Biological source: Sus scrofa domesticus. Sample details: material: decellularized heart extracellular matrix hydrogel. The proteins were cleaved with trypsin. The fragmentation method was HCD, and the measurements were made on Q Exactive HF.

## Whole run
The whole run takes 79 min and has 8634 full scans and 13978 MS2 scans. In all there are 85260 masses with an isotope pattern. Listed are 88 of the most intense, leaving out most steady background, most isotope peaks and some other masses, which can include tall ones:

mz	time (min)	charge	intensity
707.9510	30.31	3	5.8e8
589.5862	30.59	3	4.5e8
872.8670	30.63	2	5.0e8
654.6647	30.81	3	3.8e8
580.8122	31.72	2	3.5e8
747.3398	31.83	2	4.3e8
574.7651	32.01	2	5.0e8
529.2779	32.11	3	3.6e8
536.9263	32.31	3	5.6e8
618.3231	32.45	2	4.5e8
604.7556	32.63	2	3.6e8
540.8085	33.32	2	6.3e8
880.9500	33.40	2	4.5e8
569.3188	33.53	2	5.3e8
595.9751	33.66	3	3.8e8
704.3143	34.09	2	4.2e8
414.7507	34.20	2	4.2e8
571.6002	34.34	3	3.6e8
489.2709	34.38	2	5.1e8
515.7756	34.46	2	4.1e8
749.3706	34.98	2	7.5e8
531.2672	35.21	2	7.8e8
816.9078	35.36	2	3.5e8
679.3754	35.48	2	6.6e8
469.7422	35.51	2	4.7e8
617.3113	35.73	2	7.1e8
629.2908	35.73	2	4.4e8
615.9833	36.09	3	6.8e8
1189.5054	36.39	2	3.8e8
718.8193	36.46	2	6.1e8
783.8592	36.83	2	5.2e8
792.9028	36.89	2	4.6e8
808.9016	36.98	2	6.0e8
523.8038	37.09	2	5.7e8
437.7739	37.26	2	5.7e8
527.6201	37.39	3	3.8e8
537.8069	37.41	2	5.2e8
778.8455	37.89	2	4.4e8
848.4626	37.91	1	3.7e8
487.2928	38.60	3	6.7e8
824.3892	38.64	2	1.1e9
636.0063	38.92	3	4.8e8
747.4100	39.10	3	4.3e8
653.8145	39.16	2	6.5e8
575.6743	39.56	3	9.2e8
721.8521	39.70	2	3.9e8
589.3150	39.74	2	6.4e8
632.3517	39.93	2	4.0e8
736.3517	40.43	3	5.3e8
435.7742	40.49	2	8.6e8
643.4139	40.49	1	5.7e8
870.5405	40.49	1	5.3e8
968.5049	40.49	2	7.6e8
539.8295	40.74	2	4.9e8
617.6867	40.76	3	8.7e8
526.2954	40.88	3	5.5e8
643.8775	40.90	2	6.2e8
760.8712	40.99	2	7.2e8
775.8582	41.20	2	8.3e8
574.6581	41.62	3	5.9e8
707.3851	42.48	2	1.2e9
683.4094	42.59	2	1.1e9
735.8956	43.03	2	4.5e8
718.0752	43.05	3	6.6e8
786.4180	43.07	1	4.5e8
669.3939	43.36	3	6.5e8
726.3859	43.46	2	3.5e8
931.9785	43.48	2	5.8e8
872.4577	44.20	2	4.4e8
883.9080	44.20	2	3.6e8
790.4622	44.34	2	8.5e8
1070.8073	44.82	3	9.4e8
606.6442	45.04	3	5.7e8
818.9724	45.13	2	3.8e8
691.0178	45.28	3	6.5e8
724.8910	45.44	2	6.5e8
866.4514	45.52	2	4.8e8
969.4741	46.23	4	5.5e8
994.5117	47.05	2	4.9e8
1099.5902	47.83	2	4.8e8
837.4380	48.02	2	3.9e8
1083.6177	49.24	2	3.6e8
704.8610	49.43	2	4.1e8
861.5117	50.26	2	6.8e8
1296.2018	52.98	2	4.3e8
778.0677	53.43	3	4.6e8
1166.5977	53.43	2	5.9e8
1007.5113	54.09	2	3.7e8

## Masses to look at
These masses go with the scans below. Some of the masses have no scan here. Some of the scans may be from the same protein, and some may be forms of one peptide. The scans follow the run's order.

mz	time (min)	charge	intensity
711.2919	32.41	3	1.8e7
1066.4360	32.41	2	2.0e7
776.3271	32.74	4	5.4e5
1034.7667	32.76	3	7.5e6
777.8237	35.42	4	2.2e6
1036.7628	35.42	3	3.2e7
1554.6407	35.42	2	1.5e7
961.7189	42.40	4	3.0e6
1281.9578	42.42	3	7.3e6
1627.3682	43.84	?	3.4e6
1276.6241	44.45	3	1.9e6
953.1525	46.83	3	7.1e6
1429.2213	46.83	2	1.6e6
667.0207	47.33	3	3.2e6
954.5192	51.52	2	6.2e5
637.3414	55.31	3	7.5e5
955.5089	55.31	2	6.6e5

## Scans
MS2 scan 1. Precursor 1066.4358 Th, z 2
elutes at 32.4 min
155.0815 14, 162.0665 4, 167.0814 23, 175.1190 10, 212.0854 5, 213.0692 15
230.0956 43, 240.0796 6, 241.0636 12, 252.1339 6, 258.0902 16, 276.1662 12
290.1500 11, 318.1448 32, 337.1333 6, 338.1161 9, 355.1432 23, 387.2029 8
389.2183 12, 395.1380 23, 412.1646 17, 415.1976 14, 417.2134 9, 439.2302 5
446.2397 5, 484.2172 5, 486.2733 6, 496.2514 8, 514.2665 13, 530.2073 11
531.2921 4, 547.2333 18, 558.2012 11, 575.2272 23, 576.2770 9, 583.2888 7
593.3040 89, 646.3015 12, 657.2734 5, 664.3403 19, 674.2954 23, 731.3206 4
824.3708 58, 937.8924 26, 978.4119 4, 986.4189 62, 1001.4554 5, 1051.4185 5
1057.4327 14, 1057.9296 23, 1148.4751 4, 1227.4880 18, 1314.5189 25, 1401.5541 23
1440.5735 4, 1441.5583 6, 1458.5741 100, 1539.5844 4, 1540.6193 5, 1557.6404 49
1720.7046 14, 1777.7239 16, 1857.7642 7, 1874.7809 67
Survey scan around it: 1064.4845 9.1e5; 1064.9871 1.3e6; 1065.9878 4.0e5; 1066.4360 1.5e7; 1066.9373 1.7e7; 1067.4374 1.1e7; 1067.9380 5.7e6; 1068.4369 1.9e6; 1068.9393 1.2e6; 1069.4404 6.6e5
Leading candidate: C(cam)PPGYVGSSC(cam)QDC(cam)APGYTR
ID confidence: 99%
Competing matches: none
Protein: Basement membrane-specific heparan sulfate proteoglycan core protein (A0A481BCW8)
Labelled peaks:
155.0815 14 "internal-PG", 162.0665 4 "?", 167.0814 23 "?", 175.1190 10 "y1", 212.0854 5 "?", 213.0692 15 "?"
230.0956 43 "a2", 240.0796 6 "b2-H2O", 241.0636 12 "?", 252.1339 6 "internal-PPG", 258.0902 16 "b2", 276.1662 12 "y2"
290.1500 11 "?", 318.1448 32 "internal-PGY", 337.1333 6 "b3-H2O", 338.1161 9 "?", 355.1432 23 "b3", 387.2029 8 "?"
389.2183 12 "?", 395.1380 23 "?", 412.1646 17 "b4", 415.1976 14 "internal-PPGY", 417.2134 9 "internal-PGYV", 439.2302 5 "y3"
446.2397 5 "?", 484.2172 5 "?", 486.2733 6 "?", 496.2514 8 "y4", 514.2665 13 "internal-PPGYV", 530.2073 11 "?"
531.2921 4 "?", 547.2333 18 "a5", 558.2012 11 "?", 575.2272 23 "b5", 576.2770 9 "y5-NH3", 583.2888 7 "?"
593.3040 89 "y5", 646.3015 12 "a6", 657.2734 5 "?", 664.3403 19 "y6", 674.2954 23 "b6", 731.3206 4 "b7"
824.3708 58 "y7", 937.8924 26 "y17++", 978.4119 4 "?", 986.4189 62 "y18++", 1001.4554 5 "?", 1051.4185 5 "?"
1057.4327 14 "prec-H2O++", 1057.9296 23 "prec-NH3++", 1148.4751 4 "?", 1227.4880 18 "y10", 1314.5189 25 "y11", 1401.5541 23 "y12"
1440.5735 4 "y13-H2O", 1441.5583 6 "y13-NH3", 1458.5741 100 "y13", 1539.5844 4 "?", 1540.6193 5 "y14-NH3", 1557.6404 49 "y14"
1720.7046 14 "y15", 1777.7239 16 "y16", 1857.7642 7 "y17-NH3", 1874.7809 67 "y17"

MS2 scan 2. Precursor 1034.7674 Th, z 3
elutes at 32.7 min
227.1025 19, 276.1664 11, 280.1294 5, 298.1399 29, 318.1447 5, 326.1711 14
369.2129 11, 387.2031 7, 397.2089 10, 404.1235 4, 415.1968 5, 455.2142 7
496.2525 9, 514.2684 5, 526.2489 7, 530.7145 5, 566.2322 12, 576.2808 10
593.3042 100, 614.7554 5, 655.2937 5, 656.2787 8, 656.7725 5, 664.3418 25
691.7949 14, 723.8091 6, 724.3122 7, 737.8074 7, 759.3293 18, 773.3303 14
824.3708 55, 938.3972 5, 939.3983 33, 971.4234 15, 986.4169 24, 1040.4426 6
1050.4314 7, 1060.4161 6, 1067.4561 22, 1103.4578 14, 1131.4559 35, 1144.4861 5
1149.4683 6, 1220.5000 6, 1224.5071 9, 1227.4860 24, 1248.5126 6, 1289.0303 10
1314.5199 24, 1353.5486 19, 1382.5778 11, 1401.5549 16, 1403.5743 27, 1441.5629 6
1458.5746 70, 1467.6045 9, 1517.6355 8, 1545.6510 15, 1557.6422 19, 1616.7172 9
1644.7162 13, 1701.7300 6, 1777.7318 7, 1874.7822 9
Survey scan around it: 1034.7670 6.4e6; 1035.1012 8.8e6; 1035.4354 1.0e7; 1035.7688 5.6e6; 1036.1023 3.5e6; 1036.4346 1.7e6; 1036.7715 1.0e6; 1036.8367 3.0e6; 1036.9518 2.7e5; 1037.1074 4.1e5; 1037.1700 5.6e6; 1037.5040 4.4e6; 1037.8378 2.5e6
Compared with scan 1, the neutral mass is about 970.42 Da heavier. Recurring here: scan 1's y10, y11, y12, y13, y14, y16, y17 and y18++. Moved by the same mass: that scan's b4 to 1382.5778 (b12 here), b5 to 1545.6510 (b13 here), b6 to 1644.7162 (b14 here), b7 to 1701.7300 (b15 here).
Leading candidate: APEVEEC(cam)RC(cam)PPGYVGSSC(cam)QDC(cam)APGYTR
ID confidence: 99%
Competing matches: none
Protein: Basement membrane-specific heparan sulfate proteoglycan core protein (A0A481BCW8)
Labelled peaks:
227.1025 19 "internal-PE", 276.1664 11 "y2", 280.1294 5 "b3-H2O", 298.1399 29 "b3", 318.1447 5 "internal-PGY", 326.1711 14 "internal-PEV"
369.2129 11 "a4", 387.2031 7 "?", 397.2089 10 "b4", 404.1235 4 "internal-C(cam)QD", 415.1968 5 "internal-PPGY", 455.2142 7 "internal-PEVE"
496.2525 9 "y4", 514.2684 5 "internal-PPGYV", 526.2489 7 "b5", 530.7145 5 "?", 566.2322 12 "b9++", 576.2808 10 "y5-NH3"
593.3042 100 "y5", 614.7554 5 "b10++", 655.2937 5 "b6", 656.2787 8 "?", 656.7725 5 "?", 664.3418 25 "y6"
691.7949 14 "b12++", 723.8091 6 "?", 724.3122 7 "?", 737.8074 7 "?", 759.3293 18 "?", 773.3303 14 "b13++"
824.3708 55 "y7", 938.3972 5 "b17++", 939.3983 33 "y8", 971.4234 15 "b8", 986.4169 24 "y18++", 1040.4426 6 "?"
1050.4314 7 "y9-NH3", 1060.4161 6 "?", 1067.4561 22 "y9", 1103.4578 14 "a9", 1131.4559 35 "b9", 1144.4861 5 "y20++"
1149.4683 6 "?", 1220.5000 6 "?", 1224.5071 9 "y21++", 1227.4860 24 "y10", 1248.5126 6 "?", 1289.0303 10 "y22++"
1314.5199 24 "y11", 1353.5486 19 "y23++", 1382.5778 11 "b12", 1401.5549 16 "y12", 1403.5743 27 "?", 1441.5629 6 "y13-NH3"
1458.5746 70 "y13", 1467.6045 9 "y25++", 1517.6355 8 "?", 1545.6510 15 "b13", 1557.6422 19 "y14", 1616.7172 9 "a14"
1644.7162 13 "b14", 1701.7300 6 "b15", 1777.7318 7 "y16", 1874.7822 9 "y17"

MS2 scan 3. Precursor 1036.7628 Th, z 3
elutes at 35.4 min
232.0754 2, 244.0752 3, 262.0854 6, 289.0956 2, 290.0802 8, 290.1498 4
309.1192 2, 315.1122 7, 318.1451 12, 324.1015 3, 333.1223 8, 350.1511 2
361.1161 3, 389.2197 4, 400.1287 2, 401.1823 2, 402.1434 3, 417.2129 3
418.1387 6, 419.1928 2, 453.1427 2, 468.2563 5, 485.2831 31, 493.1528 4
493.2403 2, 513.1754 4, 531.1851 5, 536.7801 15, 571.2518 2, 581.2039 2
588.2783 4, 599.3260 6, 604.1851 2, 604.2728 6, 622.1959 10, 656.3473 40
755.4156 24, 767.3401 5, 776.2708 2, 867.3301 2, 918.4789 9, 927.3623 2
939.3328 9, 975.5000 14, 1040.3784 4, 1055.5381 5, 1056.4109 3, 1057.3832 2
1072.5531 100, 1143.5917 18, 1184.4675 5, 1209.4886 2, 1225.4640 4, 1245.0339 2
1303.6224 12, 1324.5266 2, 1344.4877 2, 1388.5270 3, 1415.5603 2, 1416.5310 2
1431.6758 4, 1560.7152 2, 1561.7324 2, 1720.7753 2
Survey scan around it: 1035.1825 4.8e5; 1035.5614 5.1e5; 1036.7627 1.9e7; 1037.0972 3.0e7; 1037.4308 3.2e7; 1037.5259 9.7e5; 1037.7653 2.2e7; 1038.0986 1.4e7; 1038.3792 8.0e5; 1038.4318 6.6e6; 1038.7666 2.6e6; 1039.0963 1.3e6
Leading candidate: C(cam)TAC(cam)EPGYTGQYC(cam)EQC(cam)APGYVGNPNVR
ID confidence: 99%
Competing matches: none
Protein: Basement membrane-specific heparan sulfate proteoglycan core protein (A0A481BCW8)
Labelled peaks:
232.0754 2 "internal-AC(cam)", 244.0752 3 "b2-H2O", 262.0854 6 "b2", 289.0956 2 "internal-QC(cam)", 290.0802 8 "internal-C(cam)E", 290.1498 4 "?"
309.1192 2 "?", 315.1122 7 "b3-H2O", 318.1451 12 "internal-PGY", 324.1015 3 "internal-YC(cam)", 333.1223 8 "b3", 350.1511 2 "?"
361.1161 3 "internal-AC(cam)E", 389.2197 4 "?", 400.1287 2 "internal-C(cam)EQ-H2O", 401.1823 2 "?", 402.1434 3 "?", 417.2129 3 "internal-PGYV"
418.1387 6 "internal-C(cam)EQ", 419.1928 2 "internal-PGYT", 453.1427 2 "internal-YC(cam)E", 468.2563 5 "y4-NH3", 485.2831 31 "y4", 493.1528 4 "b4"
493.2403 2 "?", 513.1754 4 "?", 531.1851 5 "?", 536.7801 15 "y10++", 571.2518 2 "?", 581.2039 2 "internal-QYC(cam)E"
588.2783 4 "internal-PGYVGN", 599.3260 6 "y5", 604.1851 2 "b5-H2O", 604.2728 6 "internal-PGYTGQ", 622.1959 10 "b5", 656.3473 40 "y6"
755.4156 24 "y7", 767.3401 5 "?", 776.2708 2 "b7", 867.3301 2 "?", 918.4789 9 "y8", 927.3623 2 "?"
939.3328 9 "b8", 975.5000 14 "y9", 1040.3784 4 "b9", 1055.5381 5 "?", 1056.4109 3 "?", 1057.3832 2 "?"
1072.5531 100 "y10", 1143.5917 18 "y11", 1184.4675 5 "?", 1209.4886 2 "?", 1225.4640 4 "b11", 1245.0339 2 "?"
1303.6224 12 "y12", 1324.5266 2 "?", 1344.4877 2 "?", 1388.5270 3 "b12", 1415.5603 2 "?", 1416.5310 2 "?"
1431.6758 4 "y13", 1560.7152 2 "y14", 1561.7324 2 "?", 1720.7753 2 "?"

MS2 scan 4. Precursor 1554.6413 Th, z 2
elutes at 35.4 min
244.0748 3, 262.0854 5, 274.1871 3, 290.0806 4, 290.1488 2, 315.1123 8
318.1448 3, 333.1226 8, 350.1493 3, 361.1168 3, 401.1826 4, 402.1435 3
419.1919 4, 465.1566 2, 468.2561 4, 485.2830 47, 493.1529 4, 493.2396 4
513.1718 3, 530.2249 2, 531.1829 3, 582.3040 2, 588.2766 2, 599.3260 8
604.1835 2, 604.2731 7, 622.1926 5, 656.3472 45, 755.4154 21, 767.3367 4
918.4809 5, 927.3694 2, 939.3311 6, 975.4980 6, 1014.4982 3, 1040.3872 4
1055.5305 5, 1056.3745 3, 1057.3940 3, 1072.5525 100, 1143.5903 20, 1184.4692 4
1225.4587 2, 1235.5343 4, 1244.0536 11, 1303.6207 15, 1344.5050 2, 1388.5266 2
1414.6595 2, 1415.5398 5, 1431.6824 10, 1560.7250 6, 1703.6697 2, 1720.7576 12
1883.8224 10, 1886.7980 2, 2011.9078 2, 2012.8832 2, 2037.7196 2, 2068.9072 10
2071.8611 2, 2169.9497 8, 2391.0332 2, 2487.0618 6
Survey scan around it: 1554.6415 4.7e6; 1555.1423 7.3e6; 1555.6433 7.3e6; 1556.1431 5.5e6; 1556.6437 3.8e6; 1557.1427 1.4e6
Same neutral mass as scan 3, at another charge and at about the same time. Recurring here: that scan's y7, y8, y9, y10, y11, y12, y13 and y14.
Leading candidate: C(cam)TAC(cam)EPGYTGQYC(cam)EQC(cam)APGYVGNPNVR
ID confidence: 99%
Competing matches: none
Protein: Basement membrane-specific heparan sulfate proteoglycan core protein (A0A481BCW8)
Labelled peaks:
244.0748 3 "b2-H2O", 262.0854 5 "b2", 274.1871 3 "y2", 290.0806 4 "internal-C(cam)E", 290.1488 2 "?", 315.1123 8 "b3-H2O"
318.1448 3 "internal-PGY", 333.1226 8 "b3", 350.1493 3 "?", 361.1168 3 "internal-AC(cam)E", 401.1826 4 "?", 402.1435 3 "?"
419.1919 4 "internal-PGYT", 465.1566 2 "a4", 468.2561 4 "y4-NH3", 485.2830 47 "y4", 493.1529 4 "b4", 493.2396 4 "?"
513.1718 3 "?", 530.2249 2 "?", 531.1829 3 "?", 582.3040 2 "y5-NH3", 588.2766 2 "internal-PGYVGN", 599.3260 8 "y5"
604.1835 2 "b5-H2O", 604.2731 7 "internal-PGYTGQ", 622.1926 5 "b5", 656.3472 45 "y6", 755.4154 21 "y7", 767.3367 4 "?"
918.4809 5 "y8", 927.3694 2 "?", 939.3311 6 "b8", 975.4980 6 "y9", 1014.4982 3 "?", 1040.3872 4 "b9"
1055.5305 5 "y10-NH3", 1056.3745 3 "?", 1057.3940 3 "?", 1072.5525 100 "y10", 1143.5903 20 "y11", 1184.4692 4 "?"
1225.4587 2 "b11", 1235.5343 4 "y22-NH3++", 1244.0536 11 "y22++", 1303.6207 15 "y12", 1344.5050 2 "?", 1388.5266 2 "b12"
1414.6595 2 "y13-NH3", 1415.5398 5 "?", 1431.6824 10 "y13", 1560.7250 6 "y14", 1703.6697 2 "?", 1720.7576 12 "y15"
1883.8224 10 "y16", 1886.7980 2 "?", 2011.9078 2 "?", 2012.8832 2 "?", 2037.7196 2 "?", 2068.9072 10 "y18"
2071.8611 2 "?", 2169.9497 8 "y19", 2391.0332 2 "?", 2487.0618 6 "y22"

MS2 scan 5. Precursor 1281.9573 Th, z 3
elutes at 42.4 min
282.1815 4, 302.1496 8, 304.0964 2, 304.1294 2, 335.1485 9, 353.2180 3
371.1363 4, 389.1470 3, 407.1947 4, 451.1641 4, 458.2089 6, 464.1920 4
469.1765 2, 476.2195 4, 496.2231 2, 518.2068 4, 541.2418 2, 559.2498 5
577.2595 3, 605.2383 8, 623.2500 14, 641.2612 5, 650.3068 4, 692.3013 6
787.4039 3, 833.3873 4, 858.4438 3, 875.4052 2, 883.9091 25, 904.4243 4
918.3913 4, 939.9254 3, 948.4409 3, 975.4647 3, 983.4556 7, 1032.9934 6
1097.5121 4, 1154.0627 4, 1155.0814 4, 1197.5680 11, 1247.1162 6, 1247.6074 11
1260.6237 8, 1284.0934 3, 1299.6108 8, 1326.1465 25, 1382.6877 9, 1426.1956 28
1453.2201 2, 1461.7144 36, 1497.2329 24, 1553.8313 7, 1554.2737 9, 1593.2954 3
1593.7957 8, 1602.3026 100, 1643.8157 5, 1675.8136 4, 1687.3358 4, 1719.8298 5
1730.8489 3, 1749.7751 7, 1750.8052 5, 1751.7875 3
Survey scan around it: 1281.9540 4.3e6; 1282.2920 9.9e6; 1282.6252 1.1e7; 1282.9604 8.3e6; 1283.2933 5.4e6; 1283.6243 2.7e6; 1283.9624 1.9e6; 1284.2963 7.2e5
Leading candidate: ATFSSM(ox)PLAASISAVSLEVAQPGPSEGPRAPEVEEC(cam)R
ID confidence: 99%
Competing matches: none
Protein: Basement membrane-specific heparan sulfate proteoglycan core protein (A0A481BCW8)
Labelled peaks:
282.1815 4 "internal-PLA", 302.1496 8 "b3-H2O", 304.0964 2 "?", 304.1294 2 "?", 335.1485 9 "y2", 353.2180 3 "internal-PLAA"
371.1363 4 "?", 389.1470 3 "?", 407.1947 4 "b4", 451.1641 4 "?", 458.2089 6 "?", 464.1920 4 "y3"
469.1765 2 "internal-FSSM(ox)", 476.2195 4 "b5-H2O", 496.2231 2 "?", 518.2068 4 "?", 541.2418 2 "?", 559.2498 5 "?"
577.2595 3 "b6-CH4SO", 605.2383 8 "?", 623.2500 14 "b6-H2O", 641.2612 5 "b6", 650.3068 4 "y11++", 692.3013 6 "y5"
787.4039 3 "?", 833.3873 4 "b8-H2O", 858.4438 3 "?", 875.4052 2 "y16-NH3++", 883.9091 25 "y16++", 904.4243 4 "b9-H2O"
918.3913 4 "y7", 939.9254 3 "?", 948.4409 3 "?", 975.4647 3 "b10-H2O", 983.4556 7 "y18++", 1032.9934 6 "y19++"
1097.5121 4 "y20++", 1154.0627 4 "y21++", 1155.0814 4 "?", 1197.5680 11 "y22++", 1247.1162 6 "y23++", 1247.6074 11 "y23++ isotope"
1260.6237 8 "prec-CH4SO+++", 1284.0934 3 "?", 1299.6108 8 "y11", 1326.1465 25 "y25++", 1382.6877 9 "y26++", 1426.1956 28 "y27++"
1453.2201 2 "y28-NH3++", 1461.7144 36 "y28++", 1497.2329 24 "y29++", 1553.8313 7 "?", 1554.2737 9 "?", 1593.2954 3 "y31-H2O++"
1593.7957 8 "y31-NH3++", 1602.3026 100 "y31++", 1643.8157 5 "y32-CH4SO++", 1675.8136 4 "y32++", 1687.3358 4 "?", 1719.8298 5 "?"
1730.8489 3 "?", 1749.7751 7 "y16-NH3", 1750.8052 5 "?", 1751.7875 3 "?"

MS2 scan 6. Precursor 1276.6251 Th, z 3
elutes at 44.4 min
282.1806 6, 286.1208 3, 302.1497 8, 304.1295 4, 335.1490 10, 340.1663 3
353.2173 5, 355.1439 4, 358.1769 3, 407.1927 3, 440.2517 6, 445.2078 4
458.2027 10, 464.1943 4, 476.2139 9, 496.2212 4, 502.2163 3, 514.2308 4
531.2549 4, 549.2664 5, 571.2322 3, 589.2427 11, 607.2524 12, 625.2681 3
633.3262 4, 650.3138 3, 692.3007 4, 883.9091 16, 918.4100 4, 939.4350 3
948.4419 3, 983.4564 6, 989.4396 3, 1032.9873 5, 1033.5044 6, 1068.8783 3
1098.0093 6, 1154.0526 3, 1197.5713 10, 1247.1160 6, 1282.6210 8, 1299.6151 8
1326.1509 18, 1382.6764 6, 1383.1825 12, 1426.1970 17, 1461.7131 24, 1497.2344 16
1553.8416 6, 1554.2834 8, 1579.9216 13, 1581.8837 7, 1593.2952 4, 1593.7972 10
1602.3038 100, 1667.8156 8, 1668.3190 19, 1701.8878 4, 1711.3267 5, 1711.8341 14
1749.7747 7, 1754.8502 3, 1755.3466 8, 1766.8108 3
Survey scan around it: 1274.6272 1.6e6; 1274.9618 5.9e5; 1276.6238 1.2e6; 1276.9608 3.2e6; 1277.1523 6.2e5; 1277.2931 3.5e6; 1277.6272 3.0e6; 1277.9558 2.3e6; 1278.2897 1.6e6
Against scan 5, this peptide measures about 16.00 Da lighter. Shared peaks include scan 5's y22++, y23++, y25++, y26++, y27++, y28++, y29++ and y31++. Moved by the same mass, divided by the ion's charge: scan 5's b6 to 625.2681, y32++ to 1667.8156.
Leading candidate: ATFSSMPLAASISAVSLEVAQPGPSEGPRAPEVEEC(cam)R
ID confidence: 99%
Competing matches: none
Protein: Basement membrane-specific heparan sulfate proteoglycan core protein (A0A481BCW8)
Labelled peaks:
282.1806 6 "internal-PLA", 286.1208 3 "?", 302.1497 8 "b3-H2O", 304.1295 4 "?", 335.1490 10 "y2", 340.1663 3 "?"
353.2173 5 "internal-PLAA", 355.1439 4 "?", 358.1769 3 "?", 407.1927 3 "b4", 440.2517 6 "internal-PLAAS", 445.2078 4 "?"
458.2027 10 "?", 464.1943 4 "y3", 476.2139 9 "b5-H2O", 496.2212 4 "?", 502.2163 3 "?", 514.2308 4 "?"
531.2549 4 "?", 549.2664 5 "?", 571.2322 3 "?", 589.2427 11 "?", 607.2524 12 "b6-H2O", 625.2681 3 "b6"
633.3262 4 "?", 650.3138 3 "y11++", 692.3007 4 "y5", 883.9091 16 "y16++", 918.4100 4 "y7", 939.4350 3 "y17-NH3++"
948.4419 3 "?", 983.4564 6 "y18++", 989.4396 3 "y8", 1032.9873 5 "y19++", 1033.5044 6 "?", 1068.8783 3 "?"
1098.0093 6 "?", 1154.0526 3 "y21++", 1197.5713 10 "y22++", 1247.1160 6 "y23++", 1282.6210 8 "y24++", 1299.6151 8 "y11"
1326.1509 18 "y25++", 1382.6764 6 "y26++", 1383.1825 12 "y26++ isotope", 1426.1970 17 "y27++", 1461.7131 24 "y28++", 1497.2344 16 "y29++"
1553.8416 6 "?", 1554.2834 8 "?", 1579.9216 13 "?", 1581.8837 7 "?", 1593.2952 4 "y31-H2O++", 1593.7972 10 "y31-NH3++"
1602.3038 100 "y31++", 1667.8156 8 "y32++", 1668.3190 19 "y32++ isotope", 1701.8878 4 "?", 1711.3267 5 "y33++", 1711.8341 14 "y33++ isotope"
1749.7747 7 "y16-NH3", 1754.8502 3 "y34++", 1755.3466 8 "y34++ isotope", 1766.8108 3 "y16"

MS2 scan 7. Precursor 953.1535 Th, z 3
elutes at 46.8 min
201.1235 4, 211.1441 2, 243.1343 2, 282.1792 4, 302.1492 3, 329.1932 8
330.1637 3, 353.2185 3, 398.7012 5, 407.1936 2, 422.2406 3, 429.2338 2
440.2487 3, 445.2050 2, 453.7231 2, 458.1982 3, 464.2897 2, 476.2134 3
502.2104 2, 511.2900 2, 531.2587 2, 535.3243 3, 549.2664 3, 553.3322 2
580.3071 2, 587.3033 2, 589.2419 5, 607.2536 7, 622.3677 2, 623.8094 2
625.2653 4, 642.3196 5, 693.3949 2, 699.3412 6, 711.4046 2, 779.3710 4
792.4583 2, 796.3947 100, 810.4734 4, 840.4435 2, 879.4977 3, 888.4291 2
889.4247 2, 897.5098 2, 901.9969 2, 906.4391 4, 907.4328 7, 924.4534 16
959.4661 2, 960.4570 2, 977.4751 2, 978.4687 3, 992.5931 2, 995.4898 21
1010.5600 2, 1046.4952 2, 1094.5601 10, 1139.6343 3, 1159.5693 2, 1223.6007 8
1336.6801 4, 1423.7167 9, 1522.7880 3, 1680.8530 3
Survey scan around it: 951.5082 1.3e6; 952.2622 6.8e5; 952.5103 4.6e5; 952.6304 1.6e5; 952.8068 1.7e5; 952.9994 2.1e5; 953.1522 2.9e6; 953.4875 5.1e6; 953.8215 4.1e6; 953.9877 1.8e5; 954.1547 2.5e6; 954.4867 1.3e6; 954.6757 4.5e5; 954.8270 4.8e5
Relative to scan 6, the neutral mass is about 970.41 Da lighter. The peaks in common include scan 6's b4 and b6. Moved by the same mass, divided by the ion's charge: that scan's y11 to 329.1932 (y3 here), y16 to 796.3947 (y8 here), y16++ to 398.7012 (y8++ here).
Leading candidate: ATFSSMPLAASISAVSLEVAQPGPSEGPR
ID confidence: 99%
Competing matches: none
Protein: Basement membrane-specific heparan sulfate proteoglycan core protein (A0A481BCW8)
Labelled peaks:
201.1235 4 "internal-SI", 211.1441 2 "internal-PL", 243.1343 2 "internal-LE", 282.1792 4 "internal-PLA", 302.1492 3 "b3-H2O", 329.1932 8 "y3"
330.1637 3 "internal-SLE", 353.2185 3 "internal-PLAA", 398.7012 5 "y8++", 407.1936 2 "b4", 422.2406 3 "?", 429.2338 2 "internal-VSLE"
440.2487 3 "internal-PLAAS", 445.2050 2 "?", 453.7231 2 "y9-H2O++", 458.1982 3 "?", 464.2897 2 "?", 476.2134 3 "b5-H2O"
502.2104 2 "?", 511.2900 2 "?", 531.2587 2 "?", 535.3243 3 "?", 549.2664 3 "?", 553.3322 2 "internal-PLAASI"
580.3071 2 "?", 587.3033 2 "?", 589.2419 5 "?", 607.2536 7 "b6-H2O", 622.3677 2 "?", 623.8094 2 "?"
625.2653 4 "b6", 642.3196 5 "y6", 693.3949 2 "?", 699.3412 6 "y7", 711.4046 2 "?", 779.3710 4 "y8-NH3"
792.4583 2 "?", 796.3947 100 "y8", 810.4734 4 "?", 840.4435 2 "?", 879.4977 3 "?", 888.4291 2 "b9-H2O"
889.4247 2 "b9-H2O isotope", 897.5098 2 "?", 901.9969 2 "?", 906.4391 4 "b9", 907.4328 7 "y9-NH3", 924.4534 16 "y9"
959.4661 2 "b10-H2O", 960.4570 2 "?", 977.4751 2 "b10", 978.4687 3 "y10-NH3", 992.5931 2 "?", 995.4898 21 "y10"
1010.5600 2 "?", 1046.4952 2 "b11-H2O", 1094.5601 10 "y11", 1139.6343 3 "?", 1159.5693 2 "?", 1223.6007 8 "y12"
1336.6801 4 "y13", 1423.7167 9 "y14", 1522.7880 3 "y15", 1680.8530 3 "y17"

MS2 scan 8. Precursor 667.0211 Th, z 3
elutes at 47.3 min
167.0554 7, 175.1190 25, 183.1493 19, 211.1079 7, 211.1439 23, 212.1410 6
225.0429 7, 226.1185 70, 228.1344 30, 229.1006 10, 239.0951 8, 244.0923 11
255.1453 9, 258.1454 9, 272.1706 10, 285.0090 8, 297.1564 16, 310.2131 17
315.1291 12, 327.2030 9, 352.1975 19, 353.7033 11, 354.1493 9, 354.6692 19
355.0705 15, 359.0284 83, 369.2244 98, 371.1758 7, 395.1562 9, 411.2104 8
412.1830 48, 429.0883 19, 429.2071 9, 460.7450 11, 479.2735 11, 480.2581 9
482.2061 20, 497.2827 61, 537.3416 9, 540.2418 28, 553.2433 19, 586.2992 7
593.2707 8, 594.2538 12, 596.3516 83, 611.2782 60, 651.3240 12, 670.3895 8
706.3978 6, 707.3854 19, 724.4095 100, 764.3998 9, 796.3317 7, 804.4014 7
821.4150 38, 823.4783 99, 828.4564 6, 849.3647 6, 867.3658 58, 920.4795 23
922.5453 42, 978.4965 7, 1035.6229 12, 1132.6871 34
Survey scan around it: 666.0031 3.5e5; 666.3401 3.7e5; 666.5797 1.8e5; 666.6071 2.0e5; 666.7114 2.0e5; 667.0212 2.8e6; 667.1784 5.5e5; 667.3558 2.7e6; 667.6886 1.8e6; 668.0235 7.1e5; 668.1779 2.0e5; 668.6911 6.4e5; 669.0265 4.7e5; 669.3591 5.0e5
Leading candidate: C(pyrocam)LPQADQAPLVVQVQPPR
ID confidence: 70%
Competing matches: none of these [30%]
Protein: Basement membrane-specific heparan sulfate proteoglycan core protein (A0A481BCW8), if the peptide is right
Labelled peaks:
167.0554 7 "?", 175.1190 25 "y1", 183.1493 19 "internal-LP-CO", 211.1079 7 "?", 211.1439 23 "internal-LP", 212.1410 6 "?"
225.0429 7 "?", 226.1185 70 "internal-PQ", 228.1344 30 "internal-VQ", 229.1006 10 "a2", 239.0951 8 "?", 244.0923 11 "internal-DQ"
255.1453 9 "y2-NH3", 258.1454 9 "?", 272.1706 10 "y2", 285.0090 8 "?", 297.1564 16 "internal-PQA", 310.2131 17 "internal-PLV"
315.1291 12 "internal-QAD", 327.2030 9 "internal-VVQ", 352.1975 19 "y3-NH3", 353.7033 11 "?", 354.1493 9 "b3", 354.6692 19 "?"
355.0705 15 "?", 359.0284 83 "?", 369.2244 98 "y3", 371.1758 7 "?", 395.1562 9 "?", 411.2104 8 "?"
412.1830 48 "internal-PQAD", 429.0883 19 "?", 429.2071 9 "?", 460.7450 11 "?", 479.2735 11 "y4-H2O", 480.2581 9 "y4-NH3"
482.2061 20 "b4", 497.2827 61 "y4", 537.3416 9 "internal-PLVVQ", 540.2418 28 "internal-PQADQ", 553.2433 19 "b5", 586.2992 7 "?"
593.2707 8 "?", 594.2538 12 "?", 596.3516 83 "y5", 611.2782 60 "internal-PQADQA", 651.3240 12 "?", 670.3895 8 "?"
706.3978 6 "?", 707.3854 19 "y6-NH3", 724.4095 100 "y6", 764.3998 9 "?", 796.3317 7 "b7", 804.4014 7 "?"
821.4150 38 "?", 823.4783 99 "y7", 828.4564 6 "?", 849.3647 6 "?", 867.3658 58 "b8", 920.4795 23 "?"
922.5453 42 "y8", 978.4965 7 "?", 1035.6229 12 "y9", 1132.6871 34 "y10"

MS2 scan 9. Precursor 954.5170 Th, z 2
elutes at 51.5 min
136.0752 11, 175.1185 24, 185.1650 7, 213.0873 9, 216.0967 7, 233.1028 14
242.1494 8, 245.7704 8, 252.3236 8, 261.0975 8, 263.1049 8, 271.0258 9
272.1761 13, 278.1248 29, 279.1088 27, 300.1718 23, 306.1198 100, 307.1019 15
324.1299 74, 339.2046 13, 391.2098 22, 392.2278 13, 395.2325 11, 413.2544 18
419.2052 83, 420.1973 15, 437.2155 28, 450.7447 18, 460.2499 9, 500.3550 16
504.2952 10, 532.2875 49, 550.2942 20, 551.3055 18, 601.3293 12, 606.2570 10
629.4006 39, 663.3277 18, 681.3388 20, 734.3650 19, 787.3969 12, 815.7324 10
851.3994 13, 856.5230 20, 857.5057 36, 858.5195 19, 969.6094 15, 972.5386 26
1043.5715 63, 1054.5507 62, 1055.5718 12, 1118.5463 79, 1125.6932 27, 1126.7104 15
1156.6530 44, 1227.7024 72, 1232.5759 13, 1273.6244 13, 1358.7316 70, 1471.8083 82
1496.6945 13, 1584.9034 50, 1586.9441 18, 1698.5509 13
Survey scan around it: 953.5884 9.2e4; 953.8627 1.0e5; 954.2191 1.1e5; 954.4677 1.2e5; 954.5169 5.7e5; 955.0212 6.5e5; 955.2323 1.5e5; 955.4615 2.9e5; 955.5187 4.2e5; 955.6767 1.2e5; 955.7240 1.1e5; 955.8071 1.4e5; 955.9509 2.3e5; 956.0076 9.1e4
Leading candidate: (cam)-EHLLMALADLDELLVR
ID confidence: 50%
Competing matches: EH(cam)LLMALADLDELLVR [20%]; none of these [30%]
Same sequence; the site is what is uncertain.
Protein: Basement membrane-specific heparan sulfate proteoglycan core protein (A0A481BCW8), if the peptide is right
Labelled peaks (first sequence):
136.0752 11 "?", 175.1185 24 "y1", 185.1650 7 "?", 213.0873 9 "?", 216.0967 7 "?", 233.1028 14 "?"
242.1494 8 "?", 245.7704 8 "?", 252.3236 8 "?", 261.0975 8 "?", 263.1049 8 "?", 271.0258 9 "?"
272.1761 13 "?", 278.1248 29 "?", 279.1088 27 "?", 300.1718 23 "?", 306.1198 100 "b2-H2O", 307.1019 15 "?"
324.1299 74 "b2", 339.2046 13 "?", 391.2098 22 "?", 392.2278 13 "?", 395.2325 11 "?", 413.2544 18 "?"
419.2052 83 "b3-H2O", 420.1973 15 "?", 437.2155 28 "b3", 450.7447 18 "?", 460.2499 9 "?", 500.3550 16 "y4"
504.2952 10 "?", 532.2875 49 "b4-H2O", 550.2942 20 "b4", 551.3055 18 "?", 601.3293 12 "?", 606.2570 10 "?"
629.4006 39 "y5", 663.3277 18 "b5-H2O", 681.3388 20 "b5", 734.3650 19 "b6-H2O", 787.3969 12 "?", 815.7324 10 "?"
851.3994 13 "?", 856.5230 20 "?", 857.5057 36 "y7", 858.5195 19 "?", 969.6094 15 "?", 972.5386 26 "y8"
1043.5715 63 "y9", 1054.5507 62 "?", 1055.5718 12 "?", 1118.5463 79 "?", 1125.6932 27 "?", 1126.7104 15 "?"
1156.6530 44 "y10", 1227.7024 72 "y11", 1232.5759 13 "?", 1273.6244 13 "?", 1358.7316 70 "y12", 1471.8083 82 "y13"
1496.6945 13 "?", 1584.9034 50 "y14", 1586.9441 18 "?", 1698.5509 13 "?"

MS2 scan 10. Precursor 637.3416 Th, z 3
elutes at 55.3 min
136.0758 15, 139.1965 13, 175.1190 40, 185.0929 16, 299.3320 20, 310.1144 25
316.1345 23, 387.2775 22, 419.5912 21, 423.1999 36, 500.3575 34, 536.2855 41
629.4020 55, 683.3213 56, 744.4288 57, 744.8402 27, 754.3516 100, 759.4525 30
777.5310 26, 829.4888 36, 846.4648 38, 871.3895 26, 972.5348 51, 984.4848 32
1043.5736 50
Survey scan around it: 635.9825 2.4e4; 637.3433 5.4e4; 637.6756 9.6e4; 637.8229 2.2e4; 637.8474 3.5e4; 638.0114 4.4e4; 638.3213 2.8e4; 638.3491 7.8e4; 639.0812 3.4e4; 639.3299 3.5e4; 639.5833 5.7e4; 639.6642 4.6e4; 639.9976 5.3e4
Leading candidate: (carb)-EHLLM(ox)ALADLDELLVR
ID confidence: 90%
Competing matches: none
Protein: Basement membrane-specific heparan sulfate proteoglycan core protein (A0A481BCW8)
Labelled peaks:
136.0758 15 "?", 139.1965 13 "?", 175.1190 40 "y1", 185.0929 16 "?", 299.3320 20 "?", 310.1144 25 "b2"
316.1345 23 "?", 387.2775 22 "y3", 419.5912 21 "?", 423.1999 36 "b3", 500.3575 34 "y4", 536.2855 41 "b4"
629.4020 55 "y5", 683.3213 56 "b5", 744.4288 57 "y6", 744.8402 27 "?", 754.3516 100 "b6", 759.4525 30 "?"
777.5310 26 "?", 829.4888 36 "?", 846.4648 38 "?", 871.3895 26 "?", 972.5348 51 "y8", 984.4848 32 "?"
1043.5736 50 "y9"

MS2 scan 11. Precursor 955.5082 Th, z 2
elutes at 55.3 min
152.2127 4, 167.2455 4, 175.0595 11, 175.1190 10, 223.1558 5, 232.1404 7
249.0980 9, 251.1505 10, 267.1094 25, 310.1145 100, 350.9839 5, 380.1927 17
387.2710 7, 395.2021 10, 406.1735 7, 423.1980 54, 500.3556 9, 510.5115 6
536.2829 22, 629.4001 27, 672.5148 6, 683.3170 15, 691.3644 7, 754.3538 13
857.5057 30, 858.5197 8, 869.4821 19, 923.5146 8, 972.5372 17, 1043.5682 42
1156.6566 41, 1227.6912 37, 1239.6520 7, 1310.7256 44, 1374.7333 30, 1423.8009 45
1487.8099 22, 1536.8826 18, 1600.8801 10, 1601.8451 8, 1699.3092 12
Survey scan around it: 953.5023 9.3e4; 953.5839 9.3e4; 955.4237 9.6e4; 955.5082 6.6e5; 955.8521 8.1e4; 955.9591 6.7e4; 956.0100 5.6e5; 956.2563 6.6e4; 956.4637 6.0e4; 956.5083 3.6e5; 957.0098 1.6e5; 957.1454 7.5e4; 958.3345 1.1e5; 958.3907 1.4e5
The same neutral mass as scan 10, in a different charge state and at about the same time. Recurring here: scan 10's b5, b6, y1, y3, y4, y5, y8 and y9.
Leading candidate: (carb)-EHLLM(ox)ALADLDELLVR
ID confidence: 90%
Competing matches: none
Protein: Basement membrane-specific heparan sulfate proteoglycan core protein (A0A481BCW8)
Labelled peaks:
152.2127 4 "?", 167.2455 4 "?", 175.0595 11 "?", 175.1190 10 "y1", 223.1558 5 "internal-HL-CO", 232.1404 7 "?"
249.0980 9 "?", 251.1505 10 "internal-HL", 267.1094 25 "?", 310.1145 100 "b2", 350.9839 5 "?", 380.1927 17 "?"
387.2710 7 "y3", 395.2021 10 "a3", 406.1735 7 "?", 423.1980 54 "b3", 500.3556 9 "y4", 510.5115 6 "?"
536.2829 22 "b4", 629.4001 27 "y5", 672.5148 6 "?", 683.3170 15 "b5", 691.3644 7 "?", 754.3538 13 "b6"
857.5057 30 "y7", 858.5197 8 "?", 869.4821 19 "y15++", 923.5146 8 "?", 972.5372 17 "y8", 1043.5682 42 "y9"
1156.6566 41 "y10", 1227.6912 37 "y11", 1239.6520 7 "?", 1310.7256 44 "y12-CH4SO", 1374.7333 30 "y12", 1423.8009 45 "?"
1487.8099 22 "y13", 1536.8826 18 "?", 1600.8801 10 "?", 1601.8451 8 "?", 1699.3092 12 "?"

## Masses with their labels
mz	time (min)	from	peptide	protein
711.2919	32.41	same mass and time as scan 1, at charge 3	C(cam)PPGYVGSSC(cam)QDC(cam)APGYTR	Basement membrane-specific heparan sulfate proteoglycan core protein (A0A481BCW8)
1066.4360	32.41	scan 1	C(cam)PPGYVGSSC(cam)QDC(cam)APGYTR	Basement membrane-specific heparan sulfate proteoglycan core protein (A0A481BCW8)
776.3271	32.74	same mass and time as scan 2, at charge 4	APEVEEC(cam)RC(cam)PPGYVGSSC(cam)QDC(cam)APGYTR	Basement membrane-specific heparan sulfate proteoglycan core protein (A0A481BCW8)
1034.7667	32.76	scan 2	APEVEEC(cam)RC(cam)PPGYVGSSC(cam)QDC(cam)APGYTR	Basement membrane-specific heparan sulfate proteoglycan core protein (A0A481BCW8)
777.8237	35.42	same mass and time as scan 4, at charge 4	C(cam)TAC(cam)EPGYTGQYC(cam)EQC(cam)APGYVGNPNVR	Basement membrane-specific heparan sulfate proteoglycan core protein (A0A481BCW8)
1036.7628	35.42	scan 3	C(cam)TAC(cam)EPGYTGQYC(cam)EQC(cam)APGYVGNPNVR	Basement membrane-specific heparan sulfate proteoglycan core protein (A0A481BCW8)
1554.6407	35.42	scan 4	C(cam)TAC(cam)EPGYTGQYC(cam)EQC(cam)APGYVGNPNVR	Basement membrane-specific heparan sulfate proteoglycan core protein (A0A481BCW8)
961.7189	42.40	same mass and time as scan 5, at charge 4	ATFSSM(ox)PLAASISAVSLEVAQPGPSEGPRAPEVEEC(cam)R	Basement membrane-specific heparan sulfate proteoglycan core protein (A0A481BCW8)
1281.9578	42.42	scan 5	ATFSSM(ox)PLAASISAVSLEVAQPGPSEGPRAPEVEEC(cam)R	Basement membrane-specific heparan sulfate proteoglycan core protein (A0A481BCW8)
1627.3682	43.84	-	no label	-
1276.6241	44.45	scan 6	ATFSSMPLAASISAVSLEVAQPGPSEGPRAPEVEEC(cam)R	Basement membrane-specific heparan sulfate proteoglycan core protein (A0A481BCW8)
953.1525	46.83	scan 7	ATFSSMPLAASISAVSLEVAQPGPSEGPR	Basement membrane-specific heparan sulfate proteoglycan core protein (A0A481BCW8)
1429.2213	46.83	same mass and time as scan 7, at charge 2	ATFSSMPLAASISAVSLEVAQPGPSEGPR	Basement membrane-specific heparan sulfate proteoglycan core protein (A0A481BCW8)
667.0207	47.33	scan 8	C(pyrocam)LPQADQAPLVVQVQPPR (uncertain)	Basement membrane-specific heparan sulfate proteoglycan core protein (A0A481BCW8), if the peptide is right
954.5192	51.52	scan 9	(cam)-EHLLMALADLDELLVR (uncertain)	Basement membrane-specific heparan sulfate proteoglycan core protein (A0A481BCW8), if the peptide is right
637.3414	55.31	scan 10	(carb)-EHLLM(ox)ALADLDELLVR	Basement membrane-specific heparan sulfate proteoglycan core protein (A0A481BCW8)
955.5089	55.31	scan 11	(carb)-EHLLM(ox)ALADLDELLVR	Basement membrane-specific heparan sulfate proteoglycan core protein (A0A481BCW8)

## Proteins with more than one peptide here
- Scans 1, 2, 3, 4, 5, 6, 7, 10 and 11: 6 peptides of Basement membrane-specific heparan sulfate proteoglycan core protein (A0A481BCW8). These scans cover residues 1483-1554 and 1642-1668 of its 4403 residues. Scans 8 and 9 may belong here too.